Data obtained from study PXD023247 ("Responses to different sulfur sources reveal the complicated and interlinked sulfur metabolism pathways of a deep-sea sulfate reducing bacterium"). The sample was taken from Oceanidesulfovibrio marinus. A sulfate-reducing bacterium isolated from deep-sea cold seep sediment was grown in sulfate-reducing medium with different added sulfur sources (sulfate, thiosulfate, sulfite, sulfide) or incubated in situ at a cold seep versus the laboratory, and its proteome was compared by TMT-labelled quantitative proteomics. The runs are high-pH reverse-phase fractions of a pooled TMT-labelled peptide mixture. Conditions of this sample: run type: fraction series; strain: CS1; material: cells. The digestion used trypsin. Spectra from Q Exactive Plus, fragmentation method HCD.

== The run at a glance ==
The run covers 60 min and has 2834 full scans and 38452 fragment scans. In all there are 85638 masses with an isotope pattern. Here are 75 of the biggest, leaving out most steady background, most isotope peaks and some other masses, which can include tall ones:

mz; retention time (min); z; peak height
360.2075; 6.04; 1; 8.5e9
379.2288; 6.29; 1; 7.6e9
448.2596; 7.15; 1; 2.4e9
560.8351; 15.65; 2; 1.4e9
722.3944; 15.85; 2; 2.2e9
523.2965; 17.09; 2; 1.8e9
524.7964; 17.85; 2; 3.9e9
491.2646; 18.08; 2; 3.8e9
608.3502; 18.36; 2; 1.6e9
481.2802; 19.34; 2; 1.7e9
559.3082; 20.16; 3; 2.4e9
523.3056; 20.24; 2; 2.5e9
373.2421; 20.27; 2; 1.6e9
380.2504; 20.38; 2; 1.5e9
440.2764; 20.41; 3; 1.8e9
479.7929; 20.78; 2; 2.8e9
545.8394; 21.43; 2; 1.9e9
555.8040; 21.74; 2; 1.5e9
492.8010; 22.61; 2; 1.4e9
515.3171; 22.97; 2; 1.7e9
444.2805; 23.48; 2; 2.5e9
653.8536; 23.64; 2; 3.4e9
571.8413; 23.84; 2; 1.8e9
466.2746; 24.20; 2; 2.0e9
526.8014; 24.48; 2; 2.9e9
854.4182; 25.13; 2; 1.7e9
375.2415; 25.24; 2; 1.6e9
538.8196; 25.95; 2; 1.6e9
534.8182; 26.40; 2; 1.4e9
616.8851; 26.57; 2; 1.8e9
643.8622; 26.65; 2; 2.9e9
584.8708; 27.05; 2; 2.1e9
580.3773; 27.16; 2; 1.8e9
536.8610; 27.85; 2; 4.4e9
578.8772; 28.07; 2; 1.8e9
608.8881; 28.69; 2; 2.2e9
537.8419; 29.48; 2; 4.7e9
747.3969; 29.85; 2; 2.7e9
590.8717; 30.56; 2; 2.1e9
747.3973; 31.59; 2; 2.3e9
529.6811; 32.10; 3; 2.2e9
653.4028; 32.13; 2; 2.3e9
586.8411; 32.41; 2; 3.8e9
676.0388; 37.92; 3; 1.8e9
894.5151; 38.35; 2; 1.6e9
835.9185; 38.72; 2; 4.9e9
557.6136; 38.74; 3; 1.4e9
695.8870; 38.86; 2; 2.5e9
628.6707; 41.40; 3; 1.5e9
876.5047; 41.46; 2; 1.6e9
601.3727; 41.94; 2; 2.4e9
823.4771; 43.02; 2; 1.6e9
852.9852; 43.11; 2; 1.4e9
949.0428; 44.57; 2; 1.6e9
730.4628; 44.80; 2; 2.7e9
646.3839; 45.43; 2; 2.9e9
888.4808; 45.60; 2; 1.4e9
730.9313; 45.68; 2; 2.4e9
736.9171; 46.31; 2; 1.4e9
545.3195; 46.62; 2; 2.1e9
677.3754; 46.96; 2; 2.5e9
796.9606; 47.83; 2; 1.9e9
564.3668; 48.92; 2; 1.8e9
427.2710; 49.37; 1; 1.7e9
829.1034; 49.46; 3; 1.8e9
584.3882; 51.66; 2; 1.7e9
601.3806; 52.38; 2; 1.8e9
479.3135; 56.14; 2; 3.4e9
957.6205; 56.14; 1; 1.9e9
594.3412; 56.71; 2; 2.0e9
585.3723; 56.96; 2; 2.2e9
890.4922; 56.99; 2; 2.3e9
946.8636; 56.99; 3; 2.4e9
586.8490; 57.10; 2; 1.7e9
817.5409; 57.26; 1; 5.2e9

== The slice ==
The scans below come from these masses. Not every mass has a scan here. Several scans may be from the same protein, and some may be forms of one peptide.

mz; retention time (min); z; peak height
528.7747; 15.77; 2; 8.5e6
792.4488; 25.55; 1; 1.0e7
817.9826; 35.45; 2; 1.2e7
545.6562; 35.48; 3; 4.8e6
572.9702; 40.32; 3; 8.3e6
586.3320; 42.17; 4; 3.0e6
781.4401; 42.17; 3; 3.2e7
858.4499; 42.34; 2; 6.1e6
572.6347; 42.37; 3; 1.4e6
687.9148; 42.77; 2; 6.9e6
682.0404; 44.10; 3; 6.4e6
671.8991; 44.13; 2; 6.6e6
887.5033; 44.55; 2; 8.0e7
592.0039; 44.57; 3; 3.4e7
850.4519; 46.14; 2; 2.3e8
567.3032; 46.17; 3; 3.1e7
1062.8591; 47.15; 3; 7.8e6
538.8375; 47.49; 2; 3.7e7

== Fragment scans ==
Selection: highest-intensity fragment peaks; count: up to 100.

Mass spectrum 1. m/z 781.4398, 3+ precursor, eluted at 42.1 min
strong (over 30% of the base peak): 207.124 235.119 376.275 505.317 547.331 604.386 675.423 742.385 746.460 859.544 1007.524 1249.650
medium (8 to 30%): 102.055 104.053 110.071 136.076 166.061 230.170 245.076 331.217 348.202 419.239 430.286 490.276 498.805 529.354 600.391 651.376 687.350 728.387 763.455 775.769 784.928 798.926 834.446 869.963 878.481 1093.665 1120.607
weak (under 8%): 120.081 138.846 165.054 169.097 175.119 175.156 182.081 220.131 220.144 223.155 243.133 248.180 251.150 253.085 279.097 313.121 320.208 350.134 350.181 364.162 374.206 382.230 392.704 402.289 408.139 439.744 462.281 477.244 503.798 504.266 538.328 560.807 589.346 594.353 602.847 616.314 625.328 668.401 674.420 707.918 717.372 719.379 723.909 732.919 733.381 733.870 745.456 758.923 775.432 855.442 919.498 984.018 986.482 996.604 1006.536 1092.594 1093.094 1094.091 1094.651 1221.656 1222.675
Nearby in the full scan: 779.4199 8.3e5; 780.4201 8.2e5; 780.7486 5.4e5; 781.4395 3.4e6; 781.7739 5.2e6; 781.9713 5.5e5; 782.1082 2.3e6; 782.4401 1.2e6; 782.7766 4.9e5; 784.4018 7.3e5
Candidate: [TMT6plex]-TVVAYDELEPHIAAVEK[TMT6plex] (99%)
Source protein: Ferrous iron transport protein B (feoB, A0ABX6NLI3)
Annotated peaks: 102.06 -> E immonium; 110.07 -> H immonium; 136.08 -> Y immonium; 207.12 -> PH-CO internal; 223.16 -> HI-CO internal; 230.17 -> whole tag; 235.12 -> PH internal; 243.13 -> EL internal; 245.08 -> DE internal; 251.15 -> HI internal; 279.10 -> YD internal; 331.22 -> b1; 348.20 -> PHI internal; 350.13 -> AYD internal; 364.16 -> EPH internal; 376.28 -> y1; 402.29 -> a2; 408.14 -> YDE internal; 419.24 -> PHIA internal; 430.29 -> b2; 477.24 -> LEPH internal; 490.28 -> PHIAA internal; 498.81 -> y7²⁺; 505.32 -> y2; 529.35 -> b3; 538.33 -> y8-H2O²⁺; 547.33 -> y8²⁺; 589.35 -> PHIAAV internal; 600.39 -> b4; 602.85 -> y9-H2O²⁺; 604.39 -> y3; 668.40 -> y10²⁺; 675.42 -> y4; 723.91 -> y11-H2O²⁺; 732.92 -> y11²⁺; 733.38 -> b11-H2O²⁺; 742.39 -> b11²⁺; 746.46 -> y5; 763.46 -> b5; 775.43 -> precursor-H2O³⁺; 775.77 -> precursor-NH3³⁺; 798.93 -> b12²⁺; 834.45 -> b13²⁺; 859.54 -> y6; 869.96 -> b14²⁺; 878.48 -> b6; 919.50 -> b15²⁺; 984.02 -> b16²⁺; 996.60 -> y7; 1007.52 -> b7; 1093.67 -> y8; 1120.61 -> b8; 1221.66 -> a9; 1249.65 -> b9

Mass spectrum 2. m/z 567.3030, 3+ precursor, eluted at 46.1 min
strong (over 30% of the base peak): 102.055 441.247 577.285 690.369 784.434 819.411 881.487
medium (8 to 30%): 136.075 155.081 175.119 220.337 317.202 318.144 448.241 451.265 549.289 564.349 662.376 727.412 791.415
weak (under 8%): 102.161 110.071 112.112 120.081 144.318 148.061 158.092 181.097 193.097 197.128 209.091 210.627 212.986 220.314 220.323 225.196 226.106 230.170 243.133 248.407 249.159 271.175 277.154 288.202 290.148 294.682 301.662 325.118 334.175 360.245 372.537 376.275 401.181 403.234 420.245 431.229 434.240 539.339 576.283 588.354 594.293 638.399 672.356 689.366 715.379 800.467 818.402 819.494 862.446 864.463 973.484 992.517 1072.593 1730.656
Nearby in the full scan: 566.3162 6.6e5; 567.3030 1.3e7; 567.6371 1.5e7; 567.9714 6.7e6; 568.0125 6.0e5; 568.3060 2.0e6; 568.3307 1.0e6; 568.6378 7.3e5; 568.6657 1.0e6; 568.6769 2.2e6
Candidate: [TMT6plex]-SMELEPGYLYLR (99%)
Source protein: S41 family peptidase (E8L03_06145, A0ABX6NFZ7)
Annotated peaks: 102.06 -> E immonium; 136.08 -> Y immonium; 155.08 -> PG internal; 158.09 -> y1-NH3; 175.12 -> y1; 230.17 -> whole tag; 243.13 -> EL internal; 249.16 -> YL-CO internal; 271.18 -> y2-NH3; 277.15 -> YL internal; 288.20 -> y2; 317.20 -> b1; 318.14 -> PGY internal; 334.18 -> GYL internal; 420.25 -> a2; 431.23 -> PGYL internal; 434.24 -> y3-NH3; 441.25 -> y7²⁺; 448.24 -> b2; 451.27 -> y3; 549.29 -> a3; 564.35 -> y4; 577.29 -> b3; 594.29 -> PGYLY internal; 662.38 -> a4; 672.36 -> b4-H2O; 690.37 -> b4; 727.41 -> y5; 784.43 -> y6; 791.42 -> a5; 819.41 -> b5; 864.46 -> y7-NH3; 881.49 -> y7; 973.48 -> b7; 992.52 -> y8-H2O

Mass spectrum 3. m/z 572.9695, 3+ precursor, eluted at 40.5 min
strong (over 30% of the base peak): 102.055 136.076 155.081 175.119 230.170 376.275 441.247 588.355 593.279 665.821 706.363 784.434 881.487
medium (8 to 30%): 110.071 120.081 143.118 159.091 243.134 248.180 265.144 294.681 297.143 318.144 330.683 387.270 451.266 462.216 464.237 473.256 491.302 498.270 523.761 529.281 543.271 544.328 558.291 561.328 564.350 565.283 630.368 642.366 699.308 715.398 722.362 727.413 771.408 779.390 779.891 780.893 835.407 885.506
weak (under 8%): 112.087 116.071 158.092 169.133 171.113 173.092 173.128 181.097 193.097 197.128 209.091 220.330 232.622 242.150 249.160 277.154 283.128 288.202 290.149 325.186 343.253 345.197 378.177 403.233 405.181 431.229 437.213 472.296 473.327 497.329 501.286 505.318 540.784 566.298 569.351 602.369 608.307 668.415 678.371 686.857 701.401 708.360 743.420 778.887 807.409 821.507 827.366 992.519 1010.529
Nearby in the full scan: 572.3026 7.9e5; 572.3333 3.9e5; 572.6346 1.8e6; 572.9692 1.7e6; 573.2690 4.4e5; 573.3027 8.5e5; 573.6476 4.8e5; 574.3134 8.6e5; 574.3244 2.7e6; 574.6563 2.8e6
Candidate: [TMT6plex]-SM[Oxidation]ELEPGYLYLR with an M+1 precursor (99%)
Source protein: S41 family peptidase (E8L03_06145, A0ABX6NFZ7)
Annotated peaks: 102.06 -> E immonium; 112.09 -> R-NH3 immonium; 136.08 -> Y immonium; 158.09 -> y1-NH3; 175.12 -> y1; 230.17 -> whole tag; 288.20 -> y2; 318.14 -> PGY internal; 431.23 -> PGYL internal; 441.25 -> y7²⁺; 451.27 -> y3; 464.24 -> b2; 529.28 -> b3-CH4SO; 564.35 -> y4; 565.28 -> a3; 593.28 -> b3; 642.37 -> b4-CH4SO; 678.37 -> a4; 706.36 -> b4; 727.41 -> y5; 771.41 -> b5-CH4SO; 784.43 -> y6; 807.41 -> a5; 835.41 -> b5; 881.49 -> y7; 992.52 -> y8-H2O; 1010.53 -> y8

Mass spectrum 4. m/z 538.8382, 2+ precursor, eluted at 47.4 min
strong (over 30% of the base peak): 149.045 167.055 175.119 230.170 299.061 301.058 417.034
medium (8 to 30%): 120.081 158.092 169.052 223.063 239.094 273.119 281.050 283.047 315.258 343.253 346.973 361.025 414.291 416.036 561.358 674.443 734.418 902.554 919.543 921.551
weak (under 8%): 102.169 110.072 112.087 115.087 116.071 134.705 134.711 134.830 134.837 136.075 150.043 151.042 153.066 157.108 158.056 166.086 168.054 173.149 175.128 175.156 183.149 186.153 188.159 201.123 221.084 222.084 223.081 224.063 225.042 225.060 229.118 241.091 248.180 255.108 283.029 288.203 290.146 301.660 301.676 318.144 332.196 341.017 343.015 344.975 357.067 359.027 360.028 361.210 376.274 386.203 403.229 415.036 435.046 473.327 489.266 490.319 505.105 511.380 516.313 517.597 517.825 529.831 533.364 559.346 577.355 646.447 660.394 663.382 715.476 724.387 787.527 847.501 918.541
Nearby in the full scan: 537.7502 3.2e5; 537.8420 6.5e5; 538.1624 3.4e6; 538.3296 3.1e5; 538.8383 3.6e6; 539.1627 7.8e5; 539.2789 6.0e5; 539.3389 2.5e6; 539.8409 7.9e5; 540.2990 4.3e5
Candidate: [TMT6plex]-IAFILDR (99%)
Source protein: Ferrous iron transport protein B (feoB, A0ABX6NLI3)
Annotated peaks: 112.09 -> R-NH3 immonium; 120.08 -> F immonium; 157.11 -> y1-H2O; 158.09 -> y1-NH3; 175.12 -> y1; 230.17 -> whole tag; 273.12 -> y2-NH3; 290.15 -> y2; 315.26 -> a1; 332.20 -> y5²⁺; 343.25 -> b1; 386.20 -> y3-NH3; 403.23 -> y3; 414.29 -> b2; 489.27 -> FILD internal; 516.31 -> y4; 529.83 -> precursor-H2O²⁺; 533.36 -> a3; 561.36 -> b3; 646.45 -> a4; 663.38 -> y5; 674.44 -> b4; 734.42 -> y6; 787.53 -> b5; 902.55 -> b6

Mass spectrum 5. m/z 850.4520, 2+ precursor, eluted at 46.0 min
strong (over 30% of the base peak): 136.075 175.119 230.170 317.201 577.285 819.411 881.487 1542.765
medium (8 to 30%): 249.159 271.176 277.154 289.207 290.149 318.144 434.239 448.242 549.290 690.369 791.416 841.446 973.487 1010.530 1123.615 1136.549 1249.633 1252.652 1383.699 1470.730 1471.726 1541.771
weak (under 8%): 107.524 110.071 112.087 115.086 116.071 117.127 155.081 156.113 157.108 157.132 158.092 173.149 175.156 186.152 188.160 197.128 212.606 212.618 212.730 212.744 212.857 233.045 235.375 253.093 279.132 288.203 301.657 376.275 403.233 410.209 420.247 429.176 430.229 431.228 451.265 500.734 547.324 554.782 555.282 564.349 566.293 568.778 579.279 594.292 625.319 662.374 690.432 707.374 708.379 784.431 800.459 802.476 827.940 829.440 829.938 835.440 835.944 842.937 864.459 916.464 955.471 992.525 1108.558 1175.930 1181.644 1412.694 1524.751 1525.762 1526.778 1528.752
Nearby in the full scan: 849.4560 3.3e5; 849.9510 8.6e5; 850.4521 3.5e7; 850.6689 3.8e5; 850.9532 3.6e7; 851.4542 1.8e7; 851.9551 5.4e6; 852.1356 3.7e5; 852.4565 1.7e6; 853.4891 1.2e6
Same neutral mass as scan 2, in a different charge state and at about the same time. The peaks in common include that scan's b5, b7, y1, y2, y3, y4, y6 and y7.
Candidate: [TMT6plex]-SMELEPGYLYLR (99%)
Source protein: S41 family peptidase (E8L03_06145, A0ABX6NFZ7)
Annotated peaks: 112.09 -> R-NH3 immonium; 136.08 -> Y immonium; 155.08 -> PG internal; 157.11 -> y1-H2O; 158.09 -> y1-NH3; 175.12 -> y1; 230.17 -> whole tag; 249.16 -> YL-CO internal; 271.18 -> y2-NH3; 277.15 -> YL internal; 288.20 -> y2; 289.21 -> a1; 317.20 -> b1; 318.14 -> PGY internal; 420.25 -> a2; 430.23 -> b2-H2O; 431.23 -> PGYL internal; 434.24 -> y3-NH3; 448.24 -> b2; 451.27 -> y3; 547.32 -> y4-NH3; 549.29 -> a3; 564.35 -> y4; 577.29 -> b3; 594.29 -> PGYLY internal; 662.37 -> a4; 690.37 -> b4; 707.37 -> PGYLYL internal; 784.43 -> y6; 791.42 -> a5; 819.41 -> b5; 841.45 -> precursor-H2O²⁺; 864.46 -> y7-NH3; 881.49 -> y7; 916.46 -> b6; 955.47 -> b7-H2O; 973.49 -> b7; 992.53 -> y8-H2O; 1010.53 -> y8; 1108.56 -> a8; 1123.62 -> y9; 1136.55 -> b8; 1249.63 -> b9; 1252.65 -> y10; 1383.70 -> y11; 1412.69 -> b10

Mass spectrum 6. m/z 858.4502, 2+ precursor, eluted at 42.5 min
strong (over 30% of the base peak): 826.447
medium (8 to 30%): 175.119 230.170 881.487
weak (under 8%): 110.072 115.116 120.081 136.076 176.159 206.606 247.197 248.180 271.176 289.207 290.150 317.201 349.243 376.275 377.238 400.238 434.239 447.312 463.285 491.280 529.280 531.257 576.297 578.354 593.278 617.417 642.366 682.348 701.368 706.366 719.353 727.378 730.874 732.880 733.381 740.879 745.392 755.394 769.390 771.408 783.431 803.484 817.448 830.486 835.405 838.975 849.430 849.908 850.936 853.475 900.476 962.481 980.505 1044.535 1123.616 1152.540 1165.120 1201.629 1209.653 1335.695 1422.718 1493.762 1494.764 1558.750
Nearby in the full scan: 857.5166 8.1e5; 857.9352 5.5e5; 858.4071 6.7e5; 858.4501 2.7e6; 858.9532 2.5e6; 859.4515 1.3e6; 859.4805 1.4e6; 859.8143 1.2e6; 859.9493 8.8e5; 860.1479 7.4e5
Relative to scan 5, this peptide measures about 16.00 Da heavier. Shared peaks include scan 5's b1, y1, y7 and y9. Moved by the same mass: scan 5's b3 to 593.28, b4 to 706.37, b5 to 835.41, b8 to 1152.54.
Candidate: [TMT6plex]-SM[Oxidation]ELEPGYLYLR (99%)
Source protein: S41 family peptidase (E8L03_06145, A0ABX6NFZ7)
Annotated peaks: 136.08 -> Y immonium; 175.12 -> y1; 230.17 -> whole tag; 271.18 -> y2-NH3; 289.21 -> a1; 317.20 -> b1; 400.24 -> b2-CH4SO; 434.24 -> y3-NH3; 529.28 -> b3-CH4SO; 593.28 -> b3; 642.37 -> b4-CH4SO; 706.37 -> b4; 771.41 -> b5-CH4SO; 826.45 -> precursor-CH4SO²⁺; 835.41 -> b5; 881.49 -> y7; 1123.62 -> y9; 1152.54 -> b8; 1201.63 -> b9-CH4SO; 1335.70 -> y11-CH4SO

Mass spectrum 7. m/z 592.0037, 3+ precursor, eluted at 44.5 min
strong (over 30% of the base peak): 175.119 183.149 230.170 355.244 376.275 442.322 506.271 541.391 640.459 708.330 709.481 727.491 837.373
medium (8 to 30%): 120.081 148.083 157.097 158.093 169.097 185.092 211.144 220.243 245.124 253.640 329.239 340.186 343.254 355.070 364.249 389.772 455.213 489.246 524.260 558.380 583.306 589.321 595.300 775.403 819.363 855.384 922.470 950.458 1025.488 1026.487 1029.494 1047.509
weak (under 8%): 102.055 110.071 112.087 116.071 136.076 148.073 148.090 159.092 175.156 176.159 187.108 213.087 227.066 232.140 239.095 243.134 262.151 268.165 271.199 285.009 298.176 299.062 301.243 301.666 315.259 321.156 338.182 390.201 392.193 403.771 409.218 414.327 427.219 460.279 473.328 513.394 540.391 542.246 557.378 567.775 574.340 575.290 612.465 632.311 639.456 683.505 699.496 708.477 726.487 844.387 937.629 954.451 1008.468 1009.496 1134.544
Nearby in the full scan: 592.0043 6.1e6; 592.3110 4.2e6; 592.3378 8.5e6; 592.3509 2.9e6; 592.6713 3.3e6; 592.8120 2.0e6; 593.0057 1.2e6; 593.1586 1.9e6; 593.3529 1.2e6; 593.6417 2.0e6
Candidate: [TMT6plex]-LVVVSPIEDSPAYR (99%)
Source protein: S41 family peptidase (E8L03_06145, A0ABX6NFZ7)
Annotated peaks: 102.06 -> E immonium; 112.09 -> R-NH3 immonium; 136.08 -> Y immonium; 157.10 -> SP-CO internal; 158.09 -> y1-NH3; 169.10 -> PA internal; 175.12 -> y1; 183.15 -> PI-CO internal; 185.09 -> SP internal; 187.11 -> VS internal; 211.14 -> PI internal; 230.17 -> whole tag; 243.13 -> IE internal; 245.12 -> y4-NH3²⁺; 253.64 -> y4²⁺; 298.18 -> SPI internal; 315.26 -> a1; 321.16 -> y2-NH3; 338.18 -> y2; 340.19 -> PIE internal; 343.25 -> b1; 392.19 -> y3-NH3; 409.22 -> y3; 414.33 -> a2; 427.22 -> SPIE internal; 442.32 -> b2; 455.21 -> PIED internal; 489.25 -> y4-NH3; 506.27 -> y4; 513.39 -> a3; 524.26 -> y9²⁺; 541.39 -> b3; 542.25 -> PIEDS internal; 567.78 -> y10²⁺; 575.29 -> y5-H2O; 612.47 -> a4; 640.46 -> b4; 699.50 -> a5; 708.33 -> y6; 709.48 -> b5-H2O; 727.49 -> b5; 819.36 -> y7-H2O; 837.37 -> y7; 937.63 -> b7; 950.46 -> y8; 1029.49 -> y9-H2O; 1047.51 -> y9; 1134.54 -> y10
Likely co-fragmented peptide: [TMT6plex]-VMEWFSR, charge 2, m/z 592.31; its peaks: 262.15 -> y2; 460.28 -> b2; 589.32 -> b3; 595.30 -> y4; 775.40 -> b4; 855.38 -> y6; 922.47 -> b5; 1009.50 -> b6

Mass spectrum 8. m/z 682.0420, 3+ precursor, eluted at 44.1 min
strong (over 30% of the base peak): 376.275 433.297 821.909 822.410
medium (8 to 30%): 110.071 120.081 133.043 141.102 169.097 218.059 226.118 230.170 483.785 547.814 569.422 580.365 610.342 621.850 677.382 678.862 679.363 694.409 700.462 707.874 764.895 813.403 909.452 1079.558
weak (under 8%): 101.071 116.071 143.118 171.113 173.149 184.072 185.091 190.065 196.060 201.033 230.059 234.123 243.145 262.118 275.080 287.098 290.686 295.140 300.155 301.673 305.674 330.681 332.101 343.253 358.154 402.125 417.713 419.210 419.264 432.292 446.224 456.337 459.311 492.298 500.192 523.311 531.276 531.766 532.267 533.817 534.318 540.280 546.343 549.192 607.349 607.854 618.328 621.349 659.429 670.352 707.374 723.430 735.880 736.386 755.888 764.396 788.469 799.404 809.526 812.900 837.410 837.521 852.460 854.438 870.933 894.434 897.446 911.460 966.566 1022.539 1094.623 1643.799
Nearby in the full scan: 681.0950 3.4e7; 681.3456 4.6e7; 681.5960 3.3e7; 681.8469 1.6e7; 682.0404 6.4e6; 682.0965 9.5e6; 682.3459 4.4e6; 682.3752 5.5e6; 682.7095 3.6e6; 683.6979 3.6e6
Candidate: [TMT6plex]-TTGEFSGIGIEISM[Oxidation]K[TMT6plex] (90%)
Source protein: S41 family peptidase (E8L03_06145, A0ABX6NFZ7)
Annotated peaks: 120.08 -> F immonium; 230.17 -> whole tag; 305.67 -> y3²⁺; 376.28 -> y1; 459.31 -> y2-CH4SO; 523.31 -> y2; 546.34 -> y3-CH4SO; 610.34 -> y3; 618.33 -> b4; 659.43 -> y4-CH4SO; 723.43 -> y4; 788.47 -> y5-CH4SO; 852.46 -> y5; 909.45 -> b7; 1022.54 -> b8; 1079.56 -> b9

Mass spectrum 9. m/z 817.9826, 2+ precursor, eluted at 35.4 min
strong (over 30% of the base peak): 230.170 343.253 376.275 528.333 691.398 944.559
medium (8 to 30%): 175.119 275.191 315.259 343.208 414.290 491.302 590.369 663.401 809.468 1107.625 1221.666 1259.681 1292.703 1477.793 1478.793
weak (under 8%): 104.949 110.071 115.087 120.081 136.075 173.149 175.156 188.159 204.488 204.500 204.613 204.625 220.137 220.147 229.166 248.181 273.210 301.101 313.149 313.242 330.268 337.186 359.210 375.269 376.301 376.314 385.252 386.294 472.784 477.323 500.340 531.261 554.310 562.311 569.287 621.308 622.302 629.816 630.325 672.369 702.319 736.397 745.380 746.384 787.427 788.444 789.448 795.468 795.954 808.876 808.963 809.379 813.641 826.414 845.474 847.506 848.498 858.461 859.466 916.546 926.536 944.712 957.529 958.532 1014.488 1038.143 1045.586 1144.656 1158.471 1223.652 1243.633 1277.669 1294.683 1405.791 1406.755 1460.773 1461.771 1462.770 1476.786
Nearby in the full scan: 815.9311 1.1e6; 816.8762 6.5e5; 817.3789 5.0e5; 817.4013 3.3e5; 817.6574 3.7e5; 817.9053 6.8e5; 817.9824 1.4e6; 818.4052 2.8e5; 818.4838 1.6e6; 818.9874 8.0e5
Candidate: [TMT6plex]-IANYPGVTVDK[TMT6plex] (99%)
Source protein: Ferrous iron transport protein B (feoB, A0ABX6NLI3)
Annotated peaks: 136.08 -> Y immonium; 230.17 -> whole tag; 315.26 -> a1; 343.25 -> b1; 376.28 -> y1; 386.29 -> a2; 414.29 -> b2; 472.78 -> y7²⁺; 491.30 -> y2; 500.34 -> a3; 528.33 -> b3; 554.31 -> y8²⁺; 590.37 -> y3; 663.40 -> a4; 691.40 -> b4; 788.44 -> b5; 809.47 -> precursor-NH3²⁺; 845.47 -> b6; 847.51 -> y6; 926.54 -> b7-H2O; 1045.59 -> b8; 1107.63 -> y8; 1144.66 -> b9; 1221.67 -> y9; 1259.68 -> b10; 1292.70 -> y10

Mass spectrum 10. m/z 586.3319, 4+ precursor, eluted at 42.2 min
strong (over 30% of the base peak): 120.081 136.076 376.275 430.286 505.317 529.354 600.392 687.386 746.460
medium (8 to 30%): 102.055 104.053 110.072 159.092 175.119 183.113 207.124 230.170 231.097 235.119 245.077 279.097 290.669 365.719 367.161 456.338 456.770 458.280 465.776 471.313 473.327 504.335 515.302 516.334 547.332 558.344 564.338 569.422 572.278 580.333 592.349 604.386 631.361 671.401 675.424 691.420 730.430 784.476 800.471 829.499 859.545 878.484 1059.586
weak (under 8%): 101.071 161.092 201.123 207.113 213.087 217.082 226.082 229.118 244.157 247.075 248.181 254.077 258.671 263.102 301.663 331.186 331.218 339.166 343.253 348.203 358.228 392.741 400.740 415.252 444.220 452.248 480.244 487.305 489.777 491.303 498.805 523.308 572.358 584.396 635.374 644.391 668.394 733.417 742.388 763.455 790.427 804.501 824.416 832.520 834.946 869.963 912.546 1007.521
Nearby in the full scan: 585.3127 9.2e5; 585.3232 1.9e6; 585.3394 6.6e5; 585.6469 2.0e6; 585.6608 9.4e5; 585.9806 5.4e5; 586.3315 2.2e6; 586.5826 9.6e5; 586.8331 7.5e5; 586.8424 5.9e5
Same neutral mass as scan 1, in a different charge state and at about the same time. The peaks in common include scan 1's y2, y3, y4, y5, y6, y7²⁺, y8²⁺ and y10²⁺.
Candidate: [TMT6plex]-TVVAYDELEPHIAAVEK[TMT6plex] (99%)
Source protein: Ferrous iron transport protein B (feoB, A0ABX6NLI3)
Annotated peaks: 102.06 -> E immonium; 110.07 -> H immonium; 136.08 -> Y immonium; 230.17 -> whole tag; 244.16 -> y2-H2O²⁺; 331.22 -> b1; 348.20 -> PHI internal; 376.28 -> y1; 430.29 -> b2; 487.31 -> y2-H2O; 498.81 -> y7²⁺; 505.32 -> y2; 529.35 -> b3; 547.33 -> y8²⁺; 600.39 -> b4; 604.39 -> y3; 668.39 -> y10²⁺; 675.42 -> y4; 742.39 -> b11²⁺; 746.46 -> y5; 763.46 -> b5; 790.43 -> y12²⁺; 859.55 -> y6; 869.96 -> b14²⁺; 878.48 -> b6; 1007.52 -> b7
Likely co-fragmented peptide: [TMT6plex]-QITDLMDGAGM[Oxidation]K[TMT6plex], charge 3, m/z 585.31; its peaks: 471.31 -> b2; 523.31 -> y2; 572.36 -> b3; 580.33 -> y3; 687.39 -> b4; 800.47 -> b5

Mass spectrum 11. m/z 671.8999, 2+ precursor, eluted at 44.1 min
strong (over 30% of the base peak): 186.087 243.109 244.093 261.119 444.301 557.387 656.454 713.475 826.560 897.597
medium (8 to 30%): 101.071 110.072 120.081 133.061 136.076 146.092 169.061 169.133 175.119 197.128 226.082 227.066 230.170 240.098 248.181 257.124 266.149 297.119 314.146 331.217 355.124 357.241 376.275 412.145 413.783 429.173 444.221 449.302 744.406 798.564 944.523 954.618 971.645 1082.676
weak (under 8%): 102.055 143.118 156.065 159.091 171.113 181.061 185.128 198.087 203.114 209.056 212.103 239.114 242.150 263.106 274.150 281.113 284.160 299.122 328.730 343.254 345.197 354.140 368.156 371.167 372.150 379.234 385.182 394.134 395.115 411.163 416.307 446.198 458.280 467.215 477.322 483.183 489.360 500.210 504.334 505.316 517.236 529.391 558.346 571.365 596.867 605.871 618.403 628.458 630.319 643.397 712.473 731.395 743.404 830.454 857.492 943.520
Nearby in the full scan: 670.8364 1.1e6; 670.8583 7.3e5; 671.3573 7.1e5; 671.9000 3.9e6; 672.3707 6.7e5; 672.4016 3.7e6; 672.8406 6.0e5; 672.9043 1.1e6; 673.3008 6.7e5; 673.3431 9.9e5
Candidate: [TMT6plex]-TILVGLAGQQN (99%)
Source protein: Ferrous iron transport protein B (feoB, A0ABX6NLI3)
Annotated peaks: 101.07 -> Q immonium; 133.06 -> y1; 143.12 -> GL-CO internal; 171.11 -> GL internal; 185.13 -> LA internal; 186.09 -> GQ internal; 230.17 -> whole tag; 242.15 -> GLA internal; 243.11 -> y2-H2O; 244.09 -> y2-NH3; 257.12 -> QQ internal; 261.12 -> y2; 314.15 -> GQQ internal; 331.22 -> b1; 371.17 -> y3-H2O; 372.15 -> y3-NH3; 385.18 -> AGQQ internal; 416.31 -> a2; 429.17 -> y4-NH3; 444.30 -> b2; 446.20 -> y4; 500.21 -> y5-NH3; 517.24 -> y5; 529.39 -> a3; 557.39 -> b3; 628.46 -> a4; 630.32 -> y6; 656.45 -> b4; 713.48 -> b5; 798.56 -> a6; 826.56 -> b6; 897.60 -> b7; 954.62 -> b8; 1082.68 -> b9

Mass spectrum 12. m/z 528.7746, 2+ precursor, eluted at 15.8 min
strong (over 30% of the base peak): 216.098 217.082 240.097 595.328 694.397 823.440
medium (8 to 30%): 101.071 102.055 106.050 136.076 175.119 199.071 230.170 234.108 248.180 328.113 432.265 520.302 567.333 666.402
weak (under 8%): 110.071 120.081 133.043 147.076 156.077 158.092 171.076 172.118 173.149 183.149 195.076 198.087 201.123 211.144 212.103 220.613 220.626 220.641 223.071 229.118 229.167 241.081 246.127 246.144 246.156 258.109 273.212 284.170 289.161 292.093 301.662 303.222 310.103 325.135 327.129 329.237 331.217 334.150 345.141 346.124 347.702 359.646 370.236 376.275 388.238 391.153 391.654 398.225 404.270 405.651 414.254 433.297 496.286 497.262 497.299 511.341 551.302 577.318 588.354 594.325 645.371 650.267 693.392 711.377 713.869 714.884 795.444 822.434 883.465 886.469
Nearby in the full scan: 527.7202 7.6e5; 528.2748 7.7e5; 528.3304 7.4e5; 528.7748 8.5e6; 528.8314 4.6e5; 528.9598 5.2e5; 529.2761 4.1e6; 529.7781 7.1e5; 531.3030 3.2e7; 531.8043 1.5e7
Candidate: [TMT6plex]-TTYVEQS (99%)
Source protein: Ferrous iron transport protein B (feoB, A0ABX6NLI3)
Annotated peaks: 101.07 -> Q immonium; 102.06 -> E immonium; 106.05 -> y1; 136.08 -> Y immonium; 201.12 -> VE-CO internal; 216.10 -> y2-H2O; 217.08 -> y2-NH3; 229.12 -> VE internal; 230.17 -> whole tag; 234.11 -> y2; 240.10 -> EQ-H2O internal; 258.11 -> EQ internal; 303.22 -> a1; 331.22 -> b1; 345.14 -> y3-H2O; 346.12 -> y3-NH3; 404.27 -> a2; 414.25 -> b2-H2O; 432.27 -> b2; 567.33 -> a3; 577.32 -> b3-H2O; 595.33 -> b3; 666.40 -> a4; 694.40 -> b4; 795.44 -> a5; 823.44 -> b5

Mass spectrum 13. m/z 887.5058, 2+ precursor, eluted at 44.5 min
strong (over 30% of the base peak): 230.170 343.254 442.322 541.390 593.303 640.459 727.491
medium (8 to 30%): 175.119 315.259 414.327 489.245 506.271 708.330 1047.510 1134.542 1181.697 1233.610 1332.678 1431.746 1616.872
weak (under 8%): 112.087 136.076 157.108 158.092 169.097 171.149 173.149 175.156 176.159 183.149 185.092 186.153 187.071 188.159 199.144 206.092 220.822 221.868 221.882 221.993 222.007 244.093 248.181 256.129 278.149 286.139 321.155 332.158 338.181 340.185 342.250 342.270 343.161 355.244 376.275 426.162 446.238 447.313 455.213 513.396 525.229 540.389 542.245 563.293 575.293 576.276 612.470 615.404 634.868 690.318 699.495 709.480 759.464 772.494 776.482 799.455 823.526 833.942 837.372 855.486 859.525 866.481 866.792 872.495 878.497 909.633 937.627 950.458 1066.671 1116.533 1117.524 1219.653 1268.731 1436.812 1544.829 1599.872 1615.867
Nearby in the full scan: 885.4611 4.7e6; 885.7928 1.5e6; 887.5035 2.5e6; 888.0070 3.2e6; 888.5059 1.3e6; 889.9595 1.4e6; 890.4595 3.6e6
The same neutral mass as scan 7, in a different charge state and at about the same time. Recurring here: that scan's y1, y2, y4, y6, y7, y8, y9 and y10.
Candidate: [TMT6plex]-LVVVSPIEDSPAYR (99%)
Source protein: S41 family peptidase (E8L03_06145, A0ABX6NFZ7)
Annotated peaks: 112.09 -> R-NH3 immonium; 136.08 -> Y immonium; 157.11 -> y1-H2O; 158.09 -> y1-NH3; 169.10 -> PA internal; 171.15 -> VV-CO internal; 175.12 -> y1; 185.09 -> SP internal; 199.14 -> VV internal; 230.17 -> whole tag; 256.13 -> SPA internal; 315.26 -> a1; 321.16 -> y2-NH3; 332.16 -> PAY internal; 338.18 -> y2; 340.19 -> PIE internal; 343.25 -> b1; 414.33 -> a2; 442.32 -> b2; 455.21 -> PIED internal; 489.25 -> y4-NH3; 506.27 -> y4; 513.40 -> a3; 541.39 -> b3; 542.25 -> PIEDS internal; 575.29 -> y5-H2O; 576.28 -> y5-NH3; 593.30 -> y5; 640.46 -> b4; 690.32 -> y6-H2O; 699.50 -> a5; 708.33 -> y6; 709.48 -> b5-H2O; 727.49 -> b5; 837.37 -> y7; 878.50 -> precursor-H2O²⁺; 909.63 -> a7; 937.63 -> b7; 950.46 -> y8; 1047.51 -> y9; 1066.67 -> b8; 1116.53 -> y10-H2O; 1117.52 -> y10-NH3; 1134.54 -> y10; 1181.70 -> b9; 1233.61 -> y11; 1268.73 -> b10; 1332.68 -> y12; 1431.75 -> y13; 1436.81 -> b12; 1599.87 -> b13

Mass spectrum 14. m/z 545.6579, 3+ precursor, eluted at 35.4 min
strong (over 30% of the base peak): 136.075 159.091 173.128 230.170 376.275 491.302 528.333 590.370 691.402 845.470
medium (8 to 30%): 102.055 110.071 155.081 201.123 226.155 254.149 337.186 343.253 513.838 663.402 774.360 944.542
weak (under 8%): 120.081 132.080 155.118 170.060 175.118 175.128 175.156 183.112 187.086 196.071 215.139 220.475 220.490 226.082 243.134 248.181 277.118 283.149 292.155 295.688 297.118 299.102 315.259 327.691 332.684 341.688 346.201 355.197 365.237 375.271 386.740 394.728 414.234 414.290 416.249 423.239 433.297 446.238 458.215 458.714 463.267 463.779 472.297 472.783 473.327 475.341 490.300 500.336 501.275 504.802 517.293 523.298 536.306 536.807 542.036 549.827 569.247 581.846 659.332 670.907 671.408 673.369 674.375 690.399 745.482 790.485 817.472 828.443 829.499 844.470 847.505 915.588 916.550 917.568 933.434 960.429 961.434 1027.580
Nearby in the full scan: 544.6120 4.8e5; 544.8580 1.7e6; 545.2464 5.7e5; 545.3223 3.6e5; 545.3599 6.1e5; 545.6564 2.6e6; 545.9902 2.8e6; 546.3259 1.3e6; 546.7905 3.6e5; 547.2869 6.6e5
The same neutral mass as scan 9, at another charge and at about the same time. Recurring here: scan 9's b3, b4, b6, y1, y2, y3, y6 and y7²⁺.
Candidate: [TMT6plex]-IANYPGVTVDK[TMT6plex] (99%)
Source protein: Ferrous iron transport protein B (feoB, A0ABX6NLI3)
Annotated peaks: 136.08 -> Y immonium; 155.08 -> PG internal; 173.13 -> VT-CO internal; 183.11 -> VT-H2O internal; 201.12 -> VT internal; 230.17 -> whole tag; 254.15 -> PGV internal; 295.69 -> y3²⁺; 315.26 -> a1; 343.25 -> b1; 355.20 -> PGVT internal; 376.28 -> y1; 386.74 -> y5-H2O²⁺; 414.29 -> b2; 463.78 -> y7-H2O²⁺; 472.78 -> y7²⁺; 491.30 -> y2; 500.34 -> a3; 528.33 -> b3; 590.37 -> y3; 663.40 -> a4; 674.38 -> b4-NH3; 691.40 -> b4; 790.49 -> y5; 817.47 -> a6; 828.44 -> b6-NH3; 829.50 -> y6-H2O; 845.47 -> b6; 847.51 -> y6; 944.54 -> b7; 1027.58 -> b8-H2O

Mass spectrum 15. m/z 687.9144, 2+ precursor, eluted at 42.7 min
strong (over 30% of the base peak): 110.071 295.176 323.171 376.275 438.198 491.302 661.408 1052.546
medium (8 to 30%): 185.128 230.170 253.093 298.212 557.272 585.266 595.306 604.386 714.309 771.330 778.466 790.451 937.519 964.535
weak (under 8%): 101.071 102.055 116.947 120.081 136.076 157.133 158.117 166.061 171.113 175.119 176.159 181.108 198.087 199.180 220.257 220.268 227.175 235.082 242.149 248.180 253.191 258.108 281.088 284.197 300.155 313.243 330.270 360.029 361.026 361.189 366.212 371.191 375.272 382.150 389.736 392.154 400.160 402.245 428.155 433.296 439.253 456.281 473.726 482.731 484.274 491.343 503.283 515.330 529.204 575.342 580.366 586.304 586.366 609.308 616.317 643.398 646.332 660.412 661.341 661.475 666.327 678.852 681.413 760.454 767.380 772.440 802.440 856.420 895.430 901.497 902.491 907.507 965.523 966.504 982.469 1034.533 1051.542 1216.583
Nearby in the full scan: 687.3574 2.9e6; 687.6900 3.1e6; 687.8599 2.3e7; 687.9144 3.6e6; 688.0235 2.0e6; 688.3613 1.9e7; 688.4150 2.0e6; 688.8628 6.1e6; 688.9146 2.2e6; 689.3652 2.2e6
Candidate: ALLIGEPTFGK[TMT6plex] (99%)
Source protein: S41 family peptidase (E8L03_06145, A0ABX6NFZ7)
Annotated peaks: 102.06 -> E immonium; 120.08 -> F immonium; 157.13 -> a2; 185.13 -> b2; 230.17 -> whole tag; 298.21 -> b3; 376.28 -> y1; 389.74 -> y5²⁺; 433.30 -> y2; 580.37 -> y3; 681.41 -> y4; 760.45 -> y5-H2O; 778.47 -> y5; 907.51 -> y6; 964.54 -> y7

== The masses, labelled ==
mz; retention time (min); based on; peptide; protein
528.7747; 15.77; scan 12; [TMT6plex]-TTYVEQS; feoB
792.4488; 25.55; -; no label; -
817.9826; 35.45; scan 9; [TMT6plex]-IANYPGVTVDK[TMT6plex]; feoB
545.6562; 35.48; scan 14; [TMT6plex]-IANYPGVTVDK[TMT6plex]; feoB
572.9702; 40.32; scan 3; [TMT6plex]-SM[Oxidation]ELEPGYLYLR with an M+1 precursor; S41 family peptidase (A0ABX6NFZ7)
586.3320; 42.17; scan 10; [TMT6plex]-TVVAYDELEPHIAAVEK[TMT6plex]; feoB
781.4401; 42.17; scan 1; [TMT6plex]-TVVAYDELEPHIAAVEK[TMT6plex]; feoB
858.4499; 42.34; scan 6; [TMT6plex]-SM[Oxidation]ELEPGYLYLR; S41 family peptidase (A0ABX6NFZ7)
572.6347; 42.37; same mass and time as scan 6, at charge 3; [TMT6plex]-SM[Oxidation]ELEPGYLYLR; S41 family peptidase (A0ABX6NFZ7)
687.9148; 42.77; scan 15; ALLIGEPTFGK[TMT6plex]; S41 family peptidase (A0ABX6NFZ7)
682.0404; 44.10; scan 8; [TMT6plex]-TTGEFSGIGIEISM[Oxidation]K[TMT6plex]; S41 family peptidase (A0ABX6NFZ7)
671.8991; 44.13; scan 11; [TMT6plex]-TILVGLAGQQN; feoB
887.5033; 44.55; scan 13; [TMT6plex]-LVVVSPIEDSPAYR; S41 family peptidase (A0ABX6NFZ7)
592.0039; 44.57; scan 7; [TMT6plex]-LVVVSPIEDSPAYR; S41 family peptidase (A0ABX6NFZ7)
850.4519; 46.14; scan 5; [TMT6plex]-SMELEPGYLYLR; S41 family peptidase (A0ABX6NFZ7)
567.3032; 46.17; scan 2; [TMT6plex]-SMELEPGYLYLR; S41 family peptidase (A0ABX6NFZ7)
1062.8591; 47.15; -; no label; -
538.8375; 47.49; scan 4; [TMT6plex]-IAFILDR; feoB

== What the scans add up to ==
- Scans 1, 4, 9, 10, 11, 12 and 14: 5 peptides of Ferrous iron transport protein B (feoB, A0ABX6NLI3). These scans cover residues 6-16, 33-43, 177-193, 390-396 and 829-835 of its 835 residues.
- Scans 2, 3, 5, 6, 7, 8, 13 and 15: 4 peptides of S41 family peptidase (E8L03_06145, A0ABX6NFZ7). These scans cover residues 86-100, 104-117, 183-194 and 302-312 of its 419 residues.